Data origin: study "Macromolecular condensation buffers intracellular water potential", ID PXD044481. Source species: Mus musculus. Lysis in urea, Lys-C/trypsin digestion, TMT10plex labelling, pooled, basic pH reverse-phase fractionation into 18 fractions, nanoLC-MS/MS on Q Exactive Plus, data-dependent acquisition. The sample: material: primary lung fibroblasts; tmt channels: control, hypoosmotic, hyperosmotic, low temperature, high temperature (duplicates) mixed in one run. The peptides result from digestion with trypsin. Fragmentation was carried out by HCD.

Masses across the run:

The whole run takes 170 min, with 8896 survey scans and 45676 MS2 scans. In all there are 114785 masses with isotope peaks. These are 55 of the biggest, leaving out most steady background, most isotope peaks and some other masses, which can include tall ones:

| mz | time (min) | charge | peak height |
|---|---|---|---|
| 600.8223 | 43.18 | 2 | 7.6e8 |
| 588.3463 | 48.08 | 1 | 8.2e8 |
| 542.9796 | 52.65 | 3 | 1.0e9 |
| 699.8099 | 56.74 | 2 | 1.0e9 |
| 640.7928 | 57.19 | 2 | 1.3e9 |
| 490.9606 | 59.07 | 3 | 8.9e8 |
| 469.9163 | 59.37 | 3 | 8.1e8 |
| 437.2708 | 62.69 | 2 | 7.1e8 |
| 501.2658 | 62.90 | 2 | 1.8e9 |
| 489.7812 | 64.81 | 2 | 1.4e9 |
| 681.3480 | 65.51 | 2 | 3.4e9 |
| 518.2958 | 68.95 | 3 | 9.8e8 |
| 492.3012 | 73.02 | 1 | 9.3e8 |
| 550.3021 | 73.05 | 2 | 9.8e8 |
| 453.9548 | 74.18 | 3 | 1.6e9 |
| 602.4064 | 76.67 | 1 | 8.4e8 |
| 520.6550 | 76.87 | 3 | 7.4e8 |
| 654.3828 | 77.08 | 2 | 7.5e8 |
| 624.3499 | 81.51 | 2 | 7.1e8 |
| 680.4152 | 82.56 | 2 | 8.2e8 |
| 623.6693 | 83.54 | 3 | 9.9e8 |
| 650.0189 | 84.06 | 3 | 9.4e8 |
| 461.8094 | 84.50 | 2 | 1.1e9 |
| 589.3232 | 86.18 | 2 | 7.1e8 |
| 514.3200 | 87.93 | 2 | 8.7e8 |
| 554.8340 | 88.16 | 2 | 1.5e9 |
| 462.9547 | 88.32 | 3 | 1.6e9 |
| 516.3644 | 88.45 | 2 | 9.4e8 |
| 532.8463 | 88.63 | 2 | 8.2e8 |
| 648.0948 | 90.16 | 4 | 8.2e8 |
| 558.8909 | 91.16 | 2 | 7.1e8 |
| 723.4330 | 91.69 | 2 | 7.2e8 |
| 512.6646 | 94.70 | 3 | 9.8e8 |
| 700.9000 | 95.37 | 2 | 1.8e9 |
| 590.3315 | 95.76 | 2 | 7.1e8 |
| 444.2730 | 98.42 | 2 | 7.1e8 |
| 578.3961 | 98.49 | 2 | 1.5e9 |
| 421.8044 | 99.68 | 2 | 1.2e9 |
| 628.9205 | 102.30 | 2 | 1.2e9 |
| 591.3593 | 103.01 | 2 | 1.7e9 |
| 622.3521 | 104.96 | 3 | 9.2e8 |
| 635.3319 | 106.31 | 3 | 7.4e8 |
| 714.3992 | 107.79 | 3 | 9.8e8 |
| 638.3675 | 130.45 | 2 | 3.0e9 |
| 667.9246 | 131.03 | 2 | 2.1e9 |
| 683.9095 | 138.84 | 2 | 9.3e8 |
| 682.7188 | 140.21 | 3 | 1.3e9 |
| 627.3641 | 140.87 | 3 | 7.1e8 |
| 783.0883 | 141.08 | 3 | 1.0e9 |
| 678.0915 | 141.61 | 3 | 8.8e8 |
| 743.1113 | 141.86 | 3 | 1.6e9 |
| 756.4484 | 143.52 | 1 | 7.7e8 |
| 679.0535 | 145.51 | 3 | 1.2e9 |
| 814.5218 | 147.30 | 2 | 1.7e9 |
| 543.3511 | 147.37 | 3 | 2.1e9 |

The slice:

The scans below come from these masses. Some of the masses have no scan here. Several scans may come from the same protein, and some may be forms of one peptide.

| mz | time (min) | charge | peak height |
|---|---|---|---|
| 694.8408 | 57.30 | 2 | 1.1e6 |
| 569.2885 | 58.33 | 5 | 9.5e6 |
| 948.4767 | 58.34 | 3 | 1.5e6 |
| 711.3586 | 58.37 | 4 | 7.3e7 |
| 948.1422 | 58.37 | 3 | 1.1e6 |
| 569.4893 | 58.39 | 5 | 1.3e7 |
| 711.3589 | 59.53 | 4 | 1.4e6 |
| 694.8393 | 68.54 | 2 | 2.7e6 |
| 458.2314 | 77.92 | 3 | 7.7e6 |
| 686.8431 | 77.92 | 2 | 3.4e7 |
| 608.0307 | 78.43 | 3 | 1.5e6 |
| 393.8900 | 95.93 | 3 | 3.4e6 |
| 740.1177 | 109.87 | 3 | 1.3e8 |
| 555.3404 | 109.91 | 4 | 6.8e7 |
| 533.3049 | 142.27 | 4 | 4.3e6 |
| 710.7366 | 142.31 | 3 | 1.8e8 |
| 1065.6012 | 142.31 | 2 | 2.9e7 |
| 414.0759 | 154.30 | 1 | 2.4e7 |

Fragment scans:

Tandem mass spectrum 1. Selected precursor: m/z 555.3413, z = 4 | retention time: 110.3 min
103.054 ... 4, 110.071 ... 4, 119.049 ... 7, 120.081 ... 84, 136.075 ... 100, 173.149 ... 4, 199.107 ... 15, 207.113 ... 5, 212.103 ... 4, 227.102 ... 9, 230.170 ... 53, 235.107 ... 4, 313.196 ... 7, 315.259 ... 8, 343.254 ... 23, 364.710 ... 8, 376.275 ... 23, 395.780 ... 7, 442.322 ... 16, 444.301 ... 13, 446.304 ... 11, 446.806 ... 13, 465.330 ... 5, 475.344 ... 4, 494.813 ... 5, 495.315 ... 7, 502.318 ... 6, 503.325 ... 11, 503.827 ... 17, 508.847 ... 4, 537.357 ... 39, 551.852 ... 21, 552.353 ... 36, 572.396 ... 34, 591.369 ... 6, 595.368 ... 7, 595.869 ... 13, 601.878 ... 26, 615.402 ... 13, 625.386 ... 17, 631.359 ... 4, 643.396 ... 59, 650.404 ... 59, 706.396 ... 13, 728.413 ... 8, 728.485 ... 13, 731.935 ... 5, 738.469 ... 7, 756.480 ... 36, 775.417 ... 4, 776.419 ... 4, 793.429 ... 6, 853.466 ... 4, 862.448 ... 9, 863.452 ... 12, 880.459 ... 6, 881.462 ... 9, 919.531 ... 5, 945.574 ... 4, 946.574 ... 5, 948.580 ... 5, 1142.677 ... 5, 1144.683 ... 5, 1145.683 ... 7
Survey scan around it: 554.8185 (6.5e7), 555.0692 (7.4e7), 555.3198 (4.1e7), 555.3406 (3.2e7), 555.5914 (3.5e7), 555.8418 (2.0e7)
Fragment matches:
- imm. Y, 136.075
- int. PE-CO, 199.107
- int. PE, 227.102
- cleaved tag, 230.170
- a1, 315.259
- b1, 343.254
- y1, 376.275
- b2, 442.322
- y4²⁺, 465.330
- y2, 475.344
- int. GSK[+229.1629], 502.318
- y5²⁺, 508.847
- y6²⁺, 537.357
- y3, 572.396
- y7²⁺, 601.878
- a4, 615.402
- b4-H2O, 625.386
- int. EGSK[+229.1629], 631.359
- b4, 643.396
- y8²⁺, 650.404
- int. PEGSK[+229.1629], 728.413
- a5, 728.485
- y9²⁺, 731.935
- b5-H2O, 738.469
- b5, 756.480
Top candidate: [+229.1629]-LVNSLYPEGSK[+229.1629]PVK[+229.1629]
Assignment confidence: 0.99
Next best: none
From: Transgelin (Tagln, P37804)
Probable co-eluting peptide: [+229.1629]-LTFDSSFSPNTGK[+229.1629]K[+229.1629] (4+, m/z 554.82): b2 444.301, b3 591.369, b4 706.396, b5 793.429, b6 880.459

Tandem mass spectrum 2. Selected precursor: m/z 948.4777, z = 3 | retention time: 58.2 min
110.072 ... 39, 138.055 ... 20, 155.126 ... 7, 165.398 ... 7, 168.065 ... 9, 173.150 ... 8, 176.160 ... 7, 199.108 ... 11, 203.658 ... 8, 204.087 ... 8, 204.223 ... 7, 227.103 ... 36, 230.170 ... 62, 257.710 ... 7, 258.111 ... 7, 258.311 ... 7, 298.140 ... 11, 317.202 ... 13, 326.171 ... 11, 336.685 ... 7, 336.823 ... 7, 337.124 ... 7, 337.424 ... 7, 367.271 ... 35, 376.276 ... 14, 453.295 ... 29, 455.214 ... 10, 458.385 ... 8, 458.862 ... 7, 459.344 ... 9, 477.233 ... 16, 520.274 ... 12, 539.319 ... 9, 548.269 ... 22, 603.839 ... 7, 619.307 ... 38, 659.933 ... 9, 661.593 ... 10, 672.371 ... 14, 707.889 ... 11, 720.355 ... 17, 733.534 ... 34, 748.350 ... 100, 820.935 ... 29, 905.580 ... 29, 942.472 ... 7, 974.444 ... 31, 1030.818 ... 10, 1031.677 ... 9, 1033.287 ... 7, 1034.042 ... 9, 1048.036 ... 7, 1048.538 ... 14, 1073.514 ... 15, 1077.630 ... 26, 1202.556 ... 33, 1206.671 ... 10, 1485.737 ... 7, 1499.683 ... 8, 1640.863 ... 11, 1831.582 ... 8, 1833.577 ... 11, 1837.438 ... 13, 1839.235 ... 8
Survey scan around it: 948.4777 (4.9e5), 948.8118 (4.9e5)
Fragment matches:
- imm. H, 110.072
- int. EP-CO, 199.108
- int. EP, 227.103
- cleaved tag, 230.170
- int. AEP, 298.140
- b1, 317.202
- int. PEV, 326.171
- y2²⁺, 367.271
- y1, 376.276
- y4²⁺, 453.295
- int. EPEV, 455.214
- b2, 477.233
- a3, 520.274
- y6²⁺, 539.319
- b3, 548.269
- y7²⁺, 603.839
- b4, 619.307
- y8²⁺, 672.371
- y9²⁺, 707.889
- a5, 720.355
- y2, 733.534
- b5, 748.350
- y11²⁺, 820.935
- y4, 905.580
- p-NH3³⁺, 942.472
- b7, 974.444
- y15²⁺, 1048.036
- y15²⁺+i, 1048.538
- b8, 1073.514
- y6, 1077.630
- b9, 1202.556
- y7, 1206.671
- b12, 1499.683
- y11, 1640.863
Top candidate: [+229.1629]-SC[+57.0215]AAEPEVEPEAHEGDGDK[+229.1629]K[+229.1629] selected as M+1
Assignment confidence: 0.99
Next best: none
From: Hepatoma-derived growth factor (Hdgf, P51859)

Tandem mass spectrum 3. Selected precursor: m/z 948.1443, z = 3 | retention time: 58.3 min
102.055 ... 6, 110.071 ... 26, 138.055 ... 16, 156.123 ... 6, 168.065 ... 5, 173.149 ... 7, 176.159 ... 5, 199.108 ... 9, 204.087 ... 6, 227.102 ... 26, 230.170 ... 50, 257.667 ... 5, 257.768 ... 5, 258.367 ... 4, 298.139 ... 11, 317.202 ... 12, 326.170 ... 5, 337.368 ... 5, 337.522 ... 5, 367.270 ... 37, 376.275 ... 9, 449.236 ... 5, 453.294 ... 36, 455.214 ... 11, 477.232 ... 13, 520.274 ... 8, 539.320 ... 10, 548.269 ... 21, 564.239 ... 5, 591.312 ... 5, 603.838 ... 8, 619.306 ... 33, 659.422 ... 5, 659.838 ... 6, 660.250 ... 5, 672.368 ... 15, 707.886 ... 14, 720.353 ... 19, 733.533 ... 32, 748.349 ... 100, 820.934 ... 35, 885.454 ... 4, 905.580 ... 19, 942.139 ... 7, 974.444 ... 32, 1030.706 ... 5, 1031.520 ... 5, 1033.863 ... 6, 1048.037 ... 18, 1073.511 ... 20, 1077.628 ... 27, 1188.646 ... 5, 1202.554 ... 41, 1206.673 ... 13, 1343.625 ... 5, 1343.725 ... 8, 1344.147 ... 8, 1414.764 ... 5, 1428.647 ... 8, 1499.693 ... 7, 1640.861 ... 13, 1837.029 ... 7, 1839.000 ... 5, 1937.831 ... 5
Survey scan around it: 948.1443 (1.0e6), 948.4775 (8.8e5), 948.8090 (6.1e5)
Fragment matches:
- imm. E, 102.055
- imm. H, 110.071
- int. EP-CO, 199.108
- int. EP, 227.102
- cleaved tag, 230.170
- int. AEP, 298.139
- b1, 317.202
- int. PEV, 326.170
- y2²⁺, 367.270
- y1, 376.275
- a2, 449.236
- y4²⁺, 453.294
- int. EPEV, 455.214
- b2, 477.232
- a3, 520.274
- y6²⁺, 539.320
- b3, 548.269
- int. PEAHE, 564.239
- a4, 591.312
- y7²⁺, 603.838
- b4, 619.306
- y8²⁺, 672.368
- y9²⁺, 707.886
- a5, 720.353
- y2, 733.533
- b5, 748.349
- y11²⁺, 820.934
- y12²⁺, 885.454
- y4, 905.580
- p-H2O³⁺, 942.139
- b7, 974.444
- y15²⁺, 1048.037
- b8, 1073.511
- y6, 1077.628
- b9, 1202.554
- y7, 1206.673
- y8, 1343.725
- y9, 1414.764
- b11, 1428.647
- b12, 1499.693
- y11, 1640.861
- b16, 1937.831
Top candidate: [+229.1629]-SC[+57.0215]AAEPEVEPEAHEGDGDK[+229.1629]K[+229.1629]
Assignment confidence: 0.99
Next best: none
From: Hepatoma-derived growth factor (Hdgf, P51859)

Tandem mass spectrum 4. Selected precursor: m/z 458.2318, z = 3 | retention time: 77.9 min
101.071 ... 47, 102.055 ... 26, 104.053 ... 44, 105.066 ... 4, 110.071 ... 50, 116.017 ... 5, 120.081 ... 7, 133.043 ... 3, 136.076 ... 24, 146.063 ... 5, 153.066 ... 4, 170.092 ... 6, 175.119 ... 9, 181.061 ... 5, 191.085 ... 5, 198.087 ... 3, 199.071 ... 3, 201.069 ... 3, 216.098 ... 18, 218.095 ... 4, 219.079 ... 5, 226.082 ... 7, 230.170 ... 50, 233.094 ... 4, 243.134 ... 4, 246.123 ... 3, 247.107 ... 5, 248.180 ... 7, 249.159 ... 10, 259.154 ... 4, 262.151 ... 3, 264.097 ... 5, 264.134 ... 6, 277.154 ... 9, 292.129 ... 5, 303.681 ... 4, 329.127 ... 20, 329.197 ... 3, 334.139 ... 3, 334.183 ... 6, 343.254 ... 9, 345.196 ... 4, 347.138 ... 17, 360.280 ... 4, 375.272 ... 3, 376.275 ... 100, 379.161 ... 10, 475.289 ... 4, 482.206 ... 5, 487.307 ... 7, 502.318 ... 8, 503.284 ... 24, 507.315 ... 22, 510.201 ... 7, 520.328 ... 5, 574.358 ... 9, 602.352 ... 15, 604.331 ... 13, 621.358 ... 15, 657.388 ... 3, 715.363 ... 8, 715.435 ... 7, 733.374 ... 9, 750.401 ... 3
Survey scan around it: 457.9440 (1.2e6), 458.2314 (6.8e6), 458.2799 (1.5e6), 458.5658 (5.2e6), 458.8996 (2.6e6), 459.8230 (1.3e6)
Fragment matches:
- imm. Q, 101.071
- imm. E, 102.055
- imm. M, 104.053
- imm. Y, 136.076
- a2, 191.085
- b2-H2O, 201.069
- b2, 219.079
- cleaved tag, 230.170
- b3-H2O, 329.127
- b3, 347.138
- y1, 376.275
- int. SQY, 379.161
- a4, 482.206
- y2, 507.315
- b4, 510.201
- y3-NH3, 604.331
- y3, 621.358
- y4-NH3, 733.374
- y4, 750.401
Top candidate: MSQYLENMK[+229.1629]
Assignment confidence: 0.99
Next best: none
From: NADH-cytochrome b5 reductase 3 (Cyb5r3, Q9DCN2)

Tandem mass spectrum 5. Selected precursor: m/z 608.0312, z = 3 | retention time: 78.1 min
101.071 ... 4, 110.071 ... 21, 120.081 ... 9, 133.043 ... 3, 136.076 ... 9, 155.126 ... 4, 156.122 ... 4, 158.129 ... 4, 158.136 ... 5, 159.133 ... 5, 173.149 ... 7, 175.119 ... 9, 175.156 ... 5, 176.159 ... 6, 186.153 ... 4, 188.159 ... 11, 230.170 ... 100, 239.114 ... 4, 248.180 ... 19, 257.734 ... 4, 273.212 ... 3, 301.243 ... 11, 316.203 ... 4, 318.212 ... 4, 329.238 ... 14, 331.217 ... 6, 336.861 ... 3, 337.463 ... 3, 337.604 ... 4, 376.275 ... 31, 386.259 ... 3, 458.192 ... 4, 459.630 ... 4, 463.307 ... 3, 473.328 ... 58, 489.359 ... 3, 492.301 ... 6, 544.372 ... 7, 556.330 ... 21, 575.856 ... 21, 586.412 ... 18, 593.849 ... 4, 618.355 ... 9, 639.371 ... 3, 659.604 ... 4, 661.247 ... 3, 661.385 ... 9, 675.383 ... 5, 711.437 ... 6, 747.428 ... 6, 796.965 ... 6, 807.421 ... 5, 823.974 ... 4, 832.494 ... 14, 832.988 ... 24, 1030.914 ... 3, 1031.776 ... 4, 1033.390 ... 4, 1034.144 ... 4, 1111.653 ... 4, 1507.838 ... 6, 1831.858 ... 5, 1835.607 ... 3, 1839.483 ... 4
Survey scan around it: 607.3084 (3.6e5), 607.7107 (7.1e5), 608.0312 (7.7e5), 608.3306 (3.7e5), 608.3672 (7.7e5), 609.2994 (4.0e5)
Fragment matches:
- imm. H, 110.071
- imm. F, 120.081
- imm. Y, 136.076
- cleaved tag, 230.170
- a1, 301.243
- b1, 329.238
- y1, 376.275
- y2, 473.328
- b2, 492.301
- b5²⁺, 556.330
- b3, 639.371
- b7²⁺, 675.383
- y4, 711.437
- y8²⁺, 747.428
- b5, 1111.653
Top candidate: [+229.1629]-VYFK[+229.1629]DTHPK[+229.1629]
Assignment confidence: 0.99
Next best: none
From: NADH-cytochrome b5 reductase 3 (Cyb5r3, Q9DCN2)

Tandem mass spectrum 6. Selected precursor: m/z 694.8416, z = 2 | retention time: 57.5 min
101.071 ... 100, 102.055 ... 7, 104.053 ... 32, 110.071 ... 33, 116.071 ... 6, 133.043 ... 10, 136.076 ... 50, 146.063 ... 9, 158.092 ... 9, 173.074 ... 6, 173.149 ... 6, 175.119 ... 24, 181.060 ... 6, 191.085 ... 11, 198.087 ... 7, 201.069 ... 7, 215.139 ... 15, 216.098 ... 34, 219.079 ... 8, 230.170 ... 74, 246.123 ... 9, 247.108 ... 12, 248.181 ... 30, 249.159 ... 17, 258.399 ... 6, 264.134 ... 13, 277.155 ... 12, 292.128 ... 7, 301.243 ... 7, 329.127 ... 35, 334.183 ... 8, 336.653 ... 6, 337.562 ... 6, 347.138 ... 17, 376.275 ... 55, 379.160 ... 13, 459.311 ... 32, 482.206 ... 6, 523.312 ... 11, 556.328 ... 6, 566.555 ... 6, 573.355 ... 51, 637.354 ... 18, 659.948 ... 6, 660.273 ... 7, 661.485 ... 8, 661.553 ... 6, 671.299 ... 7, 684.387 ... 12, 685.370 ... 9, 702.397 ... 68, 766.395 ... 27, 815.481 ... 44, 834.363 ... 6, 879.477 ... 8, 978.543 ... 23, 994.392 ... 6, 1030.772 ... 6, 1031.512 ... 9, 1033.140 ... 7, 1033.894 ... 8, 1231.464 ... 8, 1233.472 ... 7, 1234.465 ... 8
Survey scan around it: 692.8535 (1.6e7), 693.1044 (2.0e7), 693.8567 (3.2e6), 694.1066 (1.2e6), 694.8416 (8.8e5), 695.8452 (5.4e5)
Compared with scan 4, the neutral mass is about 16.00 Da heavier. The peaks in common include that scan's b2, b3 and y1. Shifted by that mass: scan 4's y2 to 523.312, y3 to 637.354, y4 to 766.395.
Fragment matches:
- imm. Q, 101.071
- imm. E, 102.055
- imm. M, 104.053
- imm. Y, 136.076
- a2, 191.085
- b2-H2O, 201.069
- b2, 219.079
- cleaved tag, 230.170
- b3-H2O, 329.127
- b3, 347.138
- y1, 376.275
- int. SQY, 379.160
- y2-CH4SO, 459.311
- y2, 523.312
- y3-CH4SO, 573.355
- y3, 637.354
- y4-CH4SO, 702.397
- y4, 766.395
- y5-CH4SO, 815.481
- y5, 879.477
- y6-CH4SO, 978.543
Top candidate: MSQYLENM[+15.9949]K[+229.1629]
Assignment confidence: 0.99
Next best: none
From: NADH-cytochrome b5 reductase 3 (Cyb5r3, Q9DCN2)

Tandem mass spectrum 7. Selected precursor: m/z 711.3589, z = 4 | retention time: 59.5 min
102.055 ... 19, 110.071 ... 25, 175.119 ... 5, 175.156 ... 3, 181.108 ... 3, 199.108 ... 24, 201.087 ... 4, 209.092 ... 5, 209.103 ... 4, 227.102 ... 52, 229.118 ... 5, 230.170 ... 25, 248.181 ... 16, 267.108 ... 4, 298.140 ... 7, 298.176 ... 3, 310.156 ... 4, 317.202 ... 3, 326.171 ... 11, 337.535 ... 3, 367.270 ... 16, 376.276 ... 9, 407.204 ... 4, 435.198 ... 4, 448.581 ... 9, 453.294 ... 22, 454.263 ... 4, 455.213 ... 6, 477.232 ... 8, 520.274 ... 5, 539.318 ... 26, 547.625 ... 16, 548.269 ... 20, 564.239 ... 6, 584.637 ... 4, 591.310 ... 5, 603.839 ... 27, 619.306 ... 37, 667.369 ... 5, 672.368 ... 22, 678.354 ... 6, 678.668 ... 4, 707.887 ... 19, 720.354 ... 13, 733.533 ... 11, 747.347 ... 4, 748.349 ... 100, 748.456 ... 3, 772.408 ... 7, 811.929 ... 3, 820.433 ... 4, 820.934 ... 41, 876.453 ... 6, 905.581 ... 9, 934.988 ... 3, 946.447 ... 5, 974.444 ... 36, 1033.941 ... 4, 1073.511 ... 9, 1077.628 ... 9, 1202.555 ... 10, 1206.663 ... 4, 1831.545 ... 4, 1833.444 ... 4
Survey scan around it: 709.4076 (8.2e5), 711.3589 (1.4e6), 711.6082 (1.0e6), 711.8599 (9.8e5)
The same neutral mass as scan 3, in a different charge state. Recurring here: scan 3's y4²⁺, y6, y6²⁺, y7, y7²⁺, y8²⁺, y9²⁺ and y11²⁺.
Fragment matches:
- imm. E, 102.055
- imm. H, 110.071
- int. AH-CO, 181.108
- int. EP-CO, 199.108
- int. AE, 201.087
- int. EP-H2O, 209.092
- int. AH, 209.103
- int. EP, 227.102
- int. EV, 229.118
- cleaved tag, 230.170
- int. HE, 267.108
- int. AEP, 298.140
- b1, 317.202
- int. PEV, 326.171
- y2²⁺, 367.270
- y1, 376.276
- int. PEAH, 435.198
- y8³⁺, 448.581
- y4²⁺, 453.294
- int. EPEV, 455.213
- b2, 477.232
- a3, 520.274
- y6²⁺, 539.318
- y11³⁺, 547.625
- b3, 548.269
- int. PEAHE, 564.239
- a4, 591.310
- y7²⁺, 603.839
- b4, 619.306
- y8²⁺, 672.368
- y9²⁺, 707.887
- a5, 720.354
- y2, 733.533
- b5, 748.349
- y10²⁺, 772.408
- y11-H2O²⁺, 811.929
- y11²⁺, 820.934
- y12-H2O²⁺, 876.453
- y4, 905.581
- y13²⁺, 934.988
- a7, 946.447
- b7, 974.444
- b8, 1073.511
- y6, 1077.628
- b9, 1202.555
- y7, 1206.663
Top candidate: [+229.1629]-SC[+57.0215]AAEPEVEPEAHEGDGDK[+229.1629]K[+229.1629]
Assignment confidence: 0.99
Next best: none
From: Hepatoma-derived growth factor (Hdgf, P51859)

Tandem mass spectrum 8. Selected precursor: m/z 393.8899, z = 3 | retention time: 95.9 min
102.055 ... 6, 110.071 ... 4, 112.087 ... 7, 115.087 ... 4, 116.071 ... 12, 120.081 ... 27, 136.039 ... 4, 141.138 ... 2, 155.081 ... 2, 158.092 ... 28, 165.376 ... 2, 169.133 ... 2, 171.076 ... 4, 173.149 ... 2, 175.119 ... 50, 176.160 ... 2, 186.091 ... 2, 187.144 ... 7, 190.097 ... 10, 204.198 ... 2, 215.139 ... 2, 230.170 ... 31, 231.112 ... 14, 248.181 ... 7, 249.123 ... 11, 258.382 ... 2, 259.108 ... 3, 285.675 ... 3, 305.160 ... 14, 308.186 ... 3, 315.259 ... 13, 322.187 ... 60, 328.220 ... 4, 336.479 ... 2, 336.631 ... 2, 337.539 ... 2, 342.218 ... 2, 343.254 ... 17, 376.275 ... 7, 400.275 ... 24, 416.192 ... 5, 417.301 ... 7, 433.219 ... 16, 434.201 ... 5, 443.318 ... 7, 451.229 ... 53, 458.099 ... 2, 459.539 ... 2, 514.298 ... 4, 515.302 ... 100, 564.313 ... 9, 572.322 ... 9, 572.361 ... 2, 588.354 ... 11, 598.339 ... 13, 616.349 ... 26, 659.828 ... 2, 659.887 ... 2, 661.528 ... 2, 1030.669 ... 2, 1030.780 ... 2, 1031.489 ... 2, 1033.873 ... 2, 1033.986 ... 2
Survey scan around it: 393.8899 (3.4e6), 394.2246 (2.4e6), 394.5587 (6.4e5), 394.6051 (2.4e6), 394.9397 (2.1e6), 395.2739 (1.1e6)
Fragment matches:
- imm. E, 102.055
- imm. R-NH3, 112.087
- imm. F, 120.081
- y1-NH3, 158.092
- y1, 175.119
- int. TI-CO, 187.144
- int. TI, 215.139
- cleaved tag, 230.170
- y2-NH3, 305.160
- a1, 315.259
- y2, 322.187
- b1, 343.254
- b2, 400.275
- y3-H2O, 433.219
- y3-NH3, 434.201
- y3, 451.229
- b3, 515.302
- y4, 564.313
- a4, 588.354
- b4-H2O, 598.339
- b4, 616.349
Top candidate: [+229.1629]-IGDTIEFR
Assignment confidence: 0.99
Next best: none
From: NADH-cytochrome b5 reductase 3 (Cyb5r3, Q9DCN2)

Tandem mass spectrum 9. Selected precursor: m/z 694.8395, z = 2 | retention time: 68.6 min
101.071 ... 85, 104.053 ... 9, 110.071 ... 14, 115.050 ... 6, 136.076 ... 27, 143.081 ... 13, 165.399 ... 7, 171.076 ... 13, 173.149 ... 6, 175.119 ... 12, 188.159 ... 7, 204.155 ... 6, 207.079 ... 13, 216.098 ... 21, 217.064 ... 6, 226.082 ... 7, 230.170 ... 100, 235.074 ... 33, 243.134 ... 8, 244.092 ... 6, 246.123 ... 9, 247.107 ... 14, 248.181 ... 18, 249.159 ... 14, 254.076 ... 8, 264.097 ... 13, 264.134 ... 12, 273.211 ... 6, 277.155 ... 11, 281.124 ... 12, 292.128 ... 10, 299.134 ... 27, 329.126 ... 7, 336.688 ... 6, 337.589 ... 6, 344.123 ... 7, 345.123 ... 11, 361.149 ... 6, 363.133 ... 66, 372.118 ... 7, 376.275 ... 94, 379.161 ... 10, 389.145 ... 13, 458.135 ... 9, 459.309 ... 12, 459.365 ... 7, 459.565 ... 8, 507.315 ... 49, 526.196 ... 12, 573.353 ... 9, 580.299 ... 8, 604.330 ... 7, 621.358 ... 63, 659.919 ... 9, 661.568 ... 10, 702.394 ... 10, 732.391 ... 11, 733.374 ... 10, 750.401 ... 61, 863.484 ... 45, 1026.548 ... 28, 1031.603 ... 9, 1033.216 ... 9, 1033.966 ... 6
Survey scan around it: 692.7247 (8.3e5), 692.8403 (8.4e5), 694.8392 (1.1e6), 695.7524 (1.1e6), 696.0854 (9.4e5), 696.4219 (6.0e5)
Compared with scan 4, this peptide measures about 15.99 Da heavier. Recurring here: scan 4's y1, y2, y3 and y4. Shifted by that mass: scan 4's b2 to 235.074, b3 to 363.133, b4 to 526.196.
Fragment matches:
- imm. Q, 101.071
- imm. M, 104.053
- imm. Y, 136.076
- b2-CH4SO, 171.076
- a2, 207.079
- int. SQ, 216.098
- b2-H2O, 217.064
- int. EN-H2O, 226.082
- cleaved tag, 230.170
- b2, 235.074
- int. LE, 243.134
- int. EN, 244.092
- int. YL-CO, 249.159
- int. QY-CO, 264.134
- int. YL, 277.155
- int. QY, 292.128
- b3-CH4SO, 299.134
- b3-H2O, 345.123
- int. SQY-H2O, 361.149
- b3, 363.133
- y1, 376.275
- int. SQY, 379.161
- y2, 507.315
- b4, 526.196
- y3-NH3, 604.330
- y3, 621.358
- y4-H2O, 732.391
- y4-NH3, 733.374
- y4, 750.401
- y5, 863.484
- y6, 1026.548
Top candidate: M[+15.9949]SQYLENMK[+229.1629]
Assignment confidence: 0.99
Next best: none
From: NADH-cytochrome b5 reductase 3 (Cyb5r3, Q9DCN2)

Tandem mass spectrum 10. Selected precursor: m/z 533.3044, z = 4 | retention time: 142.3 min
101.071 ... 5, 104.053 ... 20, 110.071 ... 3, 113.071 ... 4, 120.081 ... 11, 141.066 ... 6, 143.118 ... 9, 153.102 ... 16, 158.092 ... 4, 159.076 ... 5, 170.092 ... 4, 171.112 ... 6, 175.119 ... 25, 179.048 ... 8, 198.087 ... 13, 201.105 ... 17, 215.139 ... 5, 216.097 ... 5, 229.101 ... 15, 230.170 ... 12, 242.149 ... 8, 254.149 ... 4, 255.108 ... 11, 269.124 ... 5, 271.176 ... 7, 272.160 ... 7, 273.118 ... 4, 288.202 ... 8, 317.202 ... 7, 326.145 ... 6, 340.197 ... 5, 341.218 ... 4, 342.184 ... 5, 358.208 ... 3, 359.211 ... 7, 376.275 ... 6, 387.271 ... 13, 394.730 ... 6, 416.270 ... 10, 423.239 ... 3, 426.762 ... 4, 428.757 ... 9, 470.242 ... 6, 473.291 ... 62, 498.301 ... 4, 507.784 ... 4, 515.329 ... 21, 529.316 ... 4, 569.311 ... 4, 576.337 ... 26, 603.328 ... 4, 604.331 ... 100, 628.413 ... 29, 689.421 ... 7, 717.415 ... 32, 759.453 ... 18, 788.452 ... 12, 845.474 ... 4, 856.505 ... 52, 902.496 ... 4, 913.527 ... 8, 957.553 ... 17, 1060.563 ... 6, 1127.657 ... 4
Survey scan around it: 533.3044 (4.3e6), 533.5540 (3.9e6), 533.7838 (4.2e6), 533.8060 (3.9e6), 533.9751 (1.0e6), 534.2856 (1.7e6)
Fragment matches:
- imm. Q, 101.071
- imm. M, 104.053
- int. GT-H2O, 141.066
- int. GI-CO, 143.118
- y1-NH3, 158.092
- int. GT, 159.076
- int. GI, 171.112
- y1, 175.119
- int. GGT-H2O, 198.087
- int. PM-CO, 201.105
- int. IT, 215.139
- int. GGT, 216.097
- int. PM, 229.101
- cleaved tag, 230.170
- int. LQ, 242.149
- int. TGI-H2O, 254.149
- y2-NH3, 271.176
- int. TGI, 272.160
- int. GGTG, 273.118
- y2, 288.202
- b1, 317.202
- int. LQV, 341.218
- int. PML, 342.184
- y3, 387.271
- b2, 416.270
- y7²⁺, 428.757
- int. PMLQ, 470.242
- b3, 473.291
- y4-NH3, 498.301
- y4, 515.329
- int. PMLQV, 569.311
- a4, 576.337
- b4, 604.331
- y5, 628.413
- a5, 689.421
- b5, 717.415
- y6, 759.453
- b6, 788.452
- b7, 845.474
- y7, 856.505
- b8, 902.496
- y8, 957.553
- b10, 1060.563
- y10, 1127.657
Top candidate: [+229.1629]-SVGMIAGGTGITPMLQVIR
Assignment confidence: 0.99
Next best: none
From: NADH-cytochrome b5 reductase 3 (Cyb5r3, Q9DCN2)

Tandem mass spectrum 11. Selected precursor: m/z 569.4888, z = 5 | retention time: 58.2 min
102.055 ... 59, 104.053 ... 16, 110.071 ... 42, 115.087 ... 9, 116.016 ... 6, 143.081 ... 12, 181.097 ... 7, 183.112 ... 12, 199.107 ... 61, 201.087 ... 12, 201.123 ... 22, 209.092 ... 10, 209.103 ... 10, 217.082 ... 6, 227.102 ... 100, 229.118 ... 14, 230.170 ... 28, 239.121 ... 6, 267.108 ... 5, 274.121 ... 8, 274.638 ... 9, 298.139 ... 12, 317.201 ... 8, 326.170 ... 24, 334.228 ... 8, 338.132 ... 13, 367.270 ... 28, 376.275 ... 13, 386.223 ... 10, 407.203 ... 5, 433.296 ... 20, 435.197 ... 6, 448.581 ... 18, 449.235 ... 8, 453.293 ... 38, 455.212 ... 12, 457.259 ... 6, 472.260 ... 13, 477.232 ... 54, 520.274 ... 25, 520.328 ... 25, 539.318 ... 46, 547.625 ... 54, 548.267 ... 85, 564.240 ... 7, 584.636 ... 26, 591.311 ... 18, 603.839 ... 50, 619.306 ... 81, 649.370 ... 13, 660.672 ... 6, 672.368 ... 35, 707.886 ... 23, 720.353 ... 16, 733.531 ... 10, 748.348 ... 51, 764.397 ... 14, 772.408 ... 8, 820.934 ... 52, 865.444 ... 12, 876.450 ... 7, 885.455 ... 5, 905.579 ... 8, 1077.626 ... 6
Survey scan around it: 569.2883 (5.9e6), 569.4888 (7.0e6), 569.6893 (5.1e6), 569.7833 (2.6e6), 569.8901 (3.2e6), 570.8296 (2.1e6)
Fragment matches:
- imm. E, 102.055
- imm. H, 110.071
- int. AA-CO, 115.087
- int. AA, 143.081
- int. EP-CO, 199.107
- int. AE, 201.087
- int. EV-CO, 201.123
- int. EP-H2O, 209.092
- int. AH, 209.103
- int. EP, 227.102
- int. EV, 229.118
- cleaved tag, 230.170
- int. HE, 267.108
- int. AEP, 298.139
- b1, 317.201
- int. PEV, 326.170
- y2²⁺, 367.270
- y1, 376.275
- int. PEAH, 435.197
- y8³⁺, 448.581
- a2, 449.235
- y4²⁺, 453.293
- int. EPEV, 455.212
- y9³⁺, 472.260
- b2, 477.232
- a3, 520.274
- y6²⁺, 539.318
- y11³⁺, 547.625
- b3, 548.267
- int. PEAHE, 564.240
- a4, 591.311
- y7²⁺, 603.839
- b4, 619.306
- y8²⁺, 672.368
- y9²⁺, 707.886
- a5, 720.353
- y2, 733.531
- b5, 748.348
- y10²⁺, 772.408
- y11²⁺, 820.934
- y12-H2O²⁺, 876.450
- y12²⁺, 885.455
- y4, 905.579
- y6, 1077.626
Top candidate: [+229.1629]-SC[+57.0215]AAEPEVEPEAHEGDGDK[+229.1629]K[+229.1629] selected as M+1
Assignment confidence: 0.99
Next best: none
From: Hepatoma-derived growth factor (Hdgf, P51859)

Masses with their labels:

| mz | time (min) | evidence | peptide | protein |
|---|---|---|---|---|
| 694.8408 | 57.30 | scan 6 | MSQYLENM[+15.9949]K[+229.1629] | Cyb5r3 |
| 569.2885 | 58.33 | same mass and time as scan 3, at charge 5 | [+229.1629]-SC[+57.0215]AAEPEVEPEAHEGDGDK[+229.1629]K[+229.1629] | Hdgf |
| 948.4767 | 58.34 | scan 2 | [+229.1629]-SC[+57.0215]AAEPEVEPEAHEGDGDK[+229.1629]K[+229.1629] selected as M+1 | Hdgf |
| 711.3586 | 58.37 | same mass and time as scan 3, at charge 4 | [+229.1629]-SC[+57.0215]AAEPEVEPEAHEGDGDK[+229.1629]K[+229.1629] | Hdgf |
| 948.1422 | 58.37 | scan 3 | [+229.1629]-SC[+57.0215]AAEPEVEPEAHEGDGDK[+229.1629]K[+229.1629] | Hdgf |
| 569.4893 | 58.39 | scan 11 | [+229.1629]-SC[+57.0215]AAEPEVEPEAHEGDGDK[+229.1629]K[+229.1629] selected as M+1 | Hdgf |
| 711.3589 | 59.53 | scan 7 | [+229.1629]-SC[+57.0215]AAEPEVEPEAHEGDGDK[+229.1629]K[+229.1629] | Hdgf |
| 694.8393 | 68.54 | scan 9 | M[+15.9949]SQYLENMK[+229.1629] | Cyb5r3 |
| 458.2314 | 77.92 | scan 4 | MSQYLENMK[+229.1629] | Cyb5r3 |
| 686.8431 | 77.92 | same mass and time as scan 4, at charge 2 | MSQYLENMK[+229.1629] | Cyb5r3 |
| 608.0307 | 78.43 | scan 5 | [+229.1629]-VYFK[+229.1629]DTHPK[+229.1629] | Cyb5r3 |
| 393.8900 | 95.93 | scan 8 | [+229.1629]-IGDTIEFR | Cyb5r3 |
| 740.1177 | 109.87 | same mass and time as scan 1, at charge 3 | [+229.1629]-LVNSLYPEGSK[+229.1629]PVK[+229.1629] | Tagln |
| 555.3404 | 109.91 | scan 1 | [+229.1629]-LVNSLYPEGSK[+229.1629]PVK[+229.1629] | Tagln |
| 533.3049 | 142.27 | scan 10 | [+229.1629]-SVGMIAGGTGITPMLQVIR | Cyb5r3 |
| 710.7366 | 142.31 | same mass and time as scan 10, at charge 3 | [+229.1629]-SVGMIAGGTGITPMLQVIR | Cyb5r3 |
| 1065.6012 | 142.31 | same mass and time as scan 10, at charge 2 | [+229.1629]-SVGMIAGGTGITPMLQVIR | Cyb5r3 |
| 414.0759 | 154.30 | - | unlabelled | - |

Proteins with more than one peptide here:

- Scans 4, 5, 6, 8, 9 and 10: 4 peptides of NADH-cytochrome b5 reductase 3 (Cyb5r3, Q9DCN2). These scans cover residues 112-120, 127-143 and 174-192 of its 301 residues.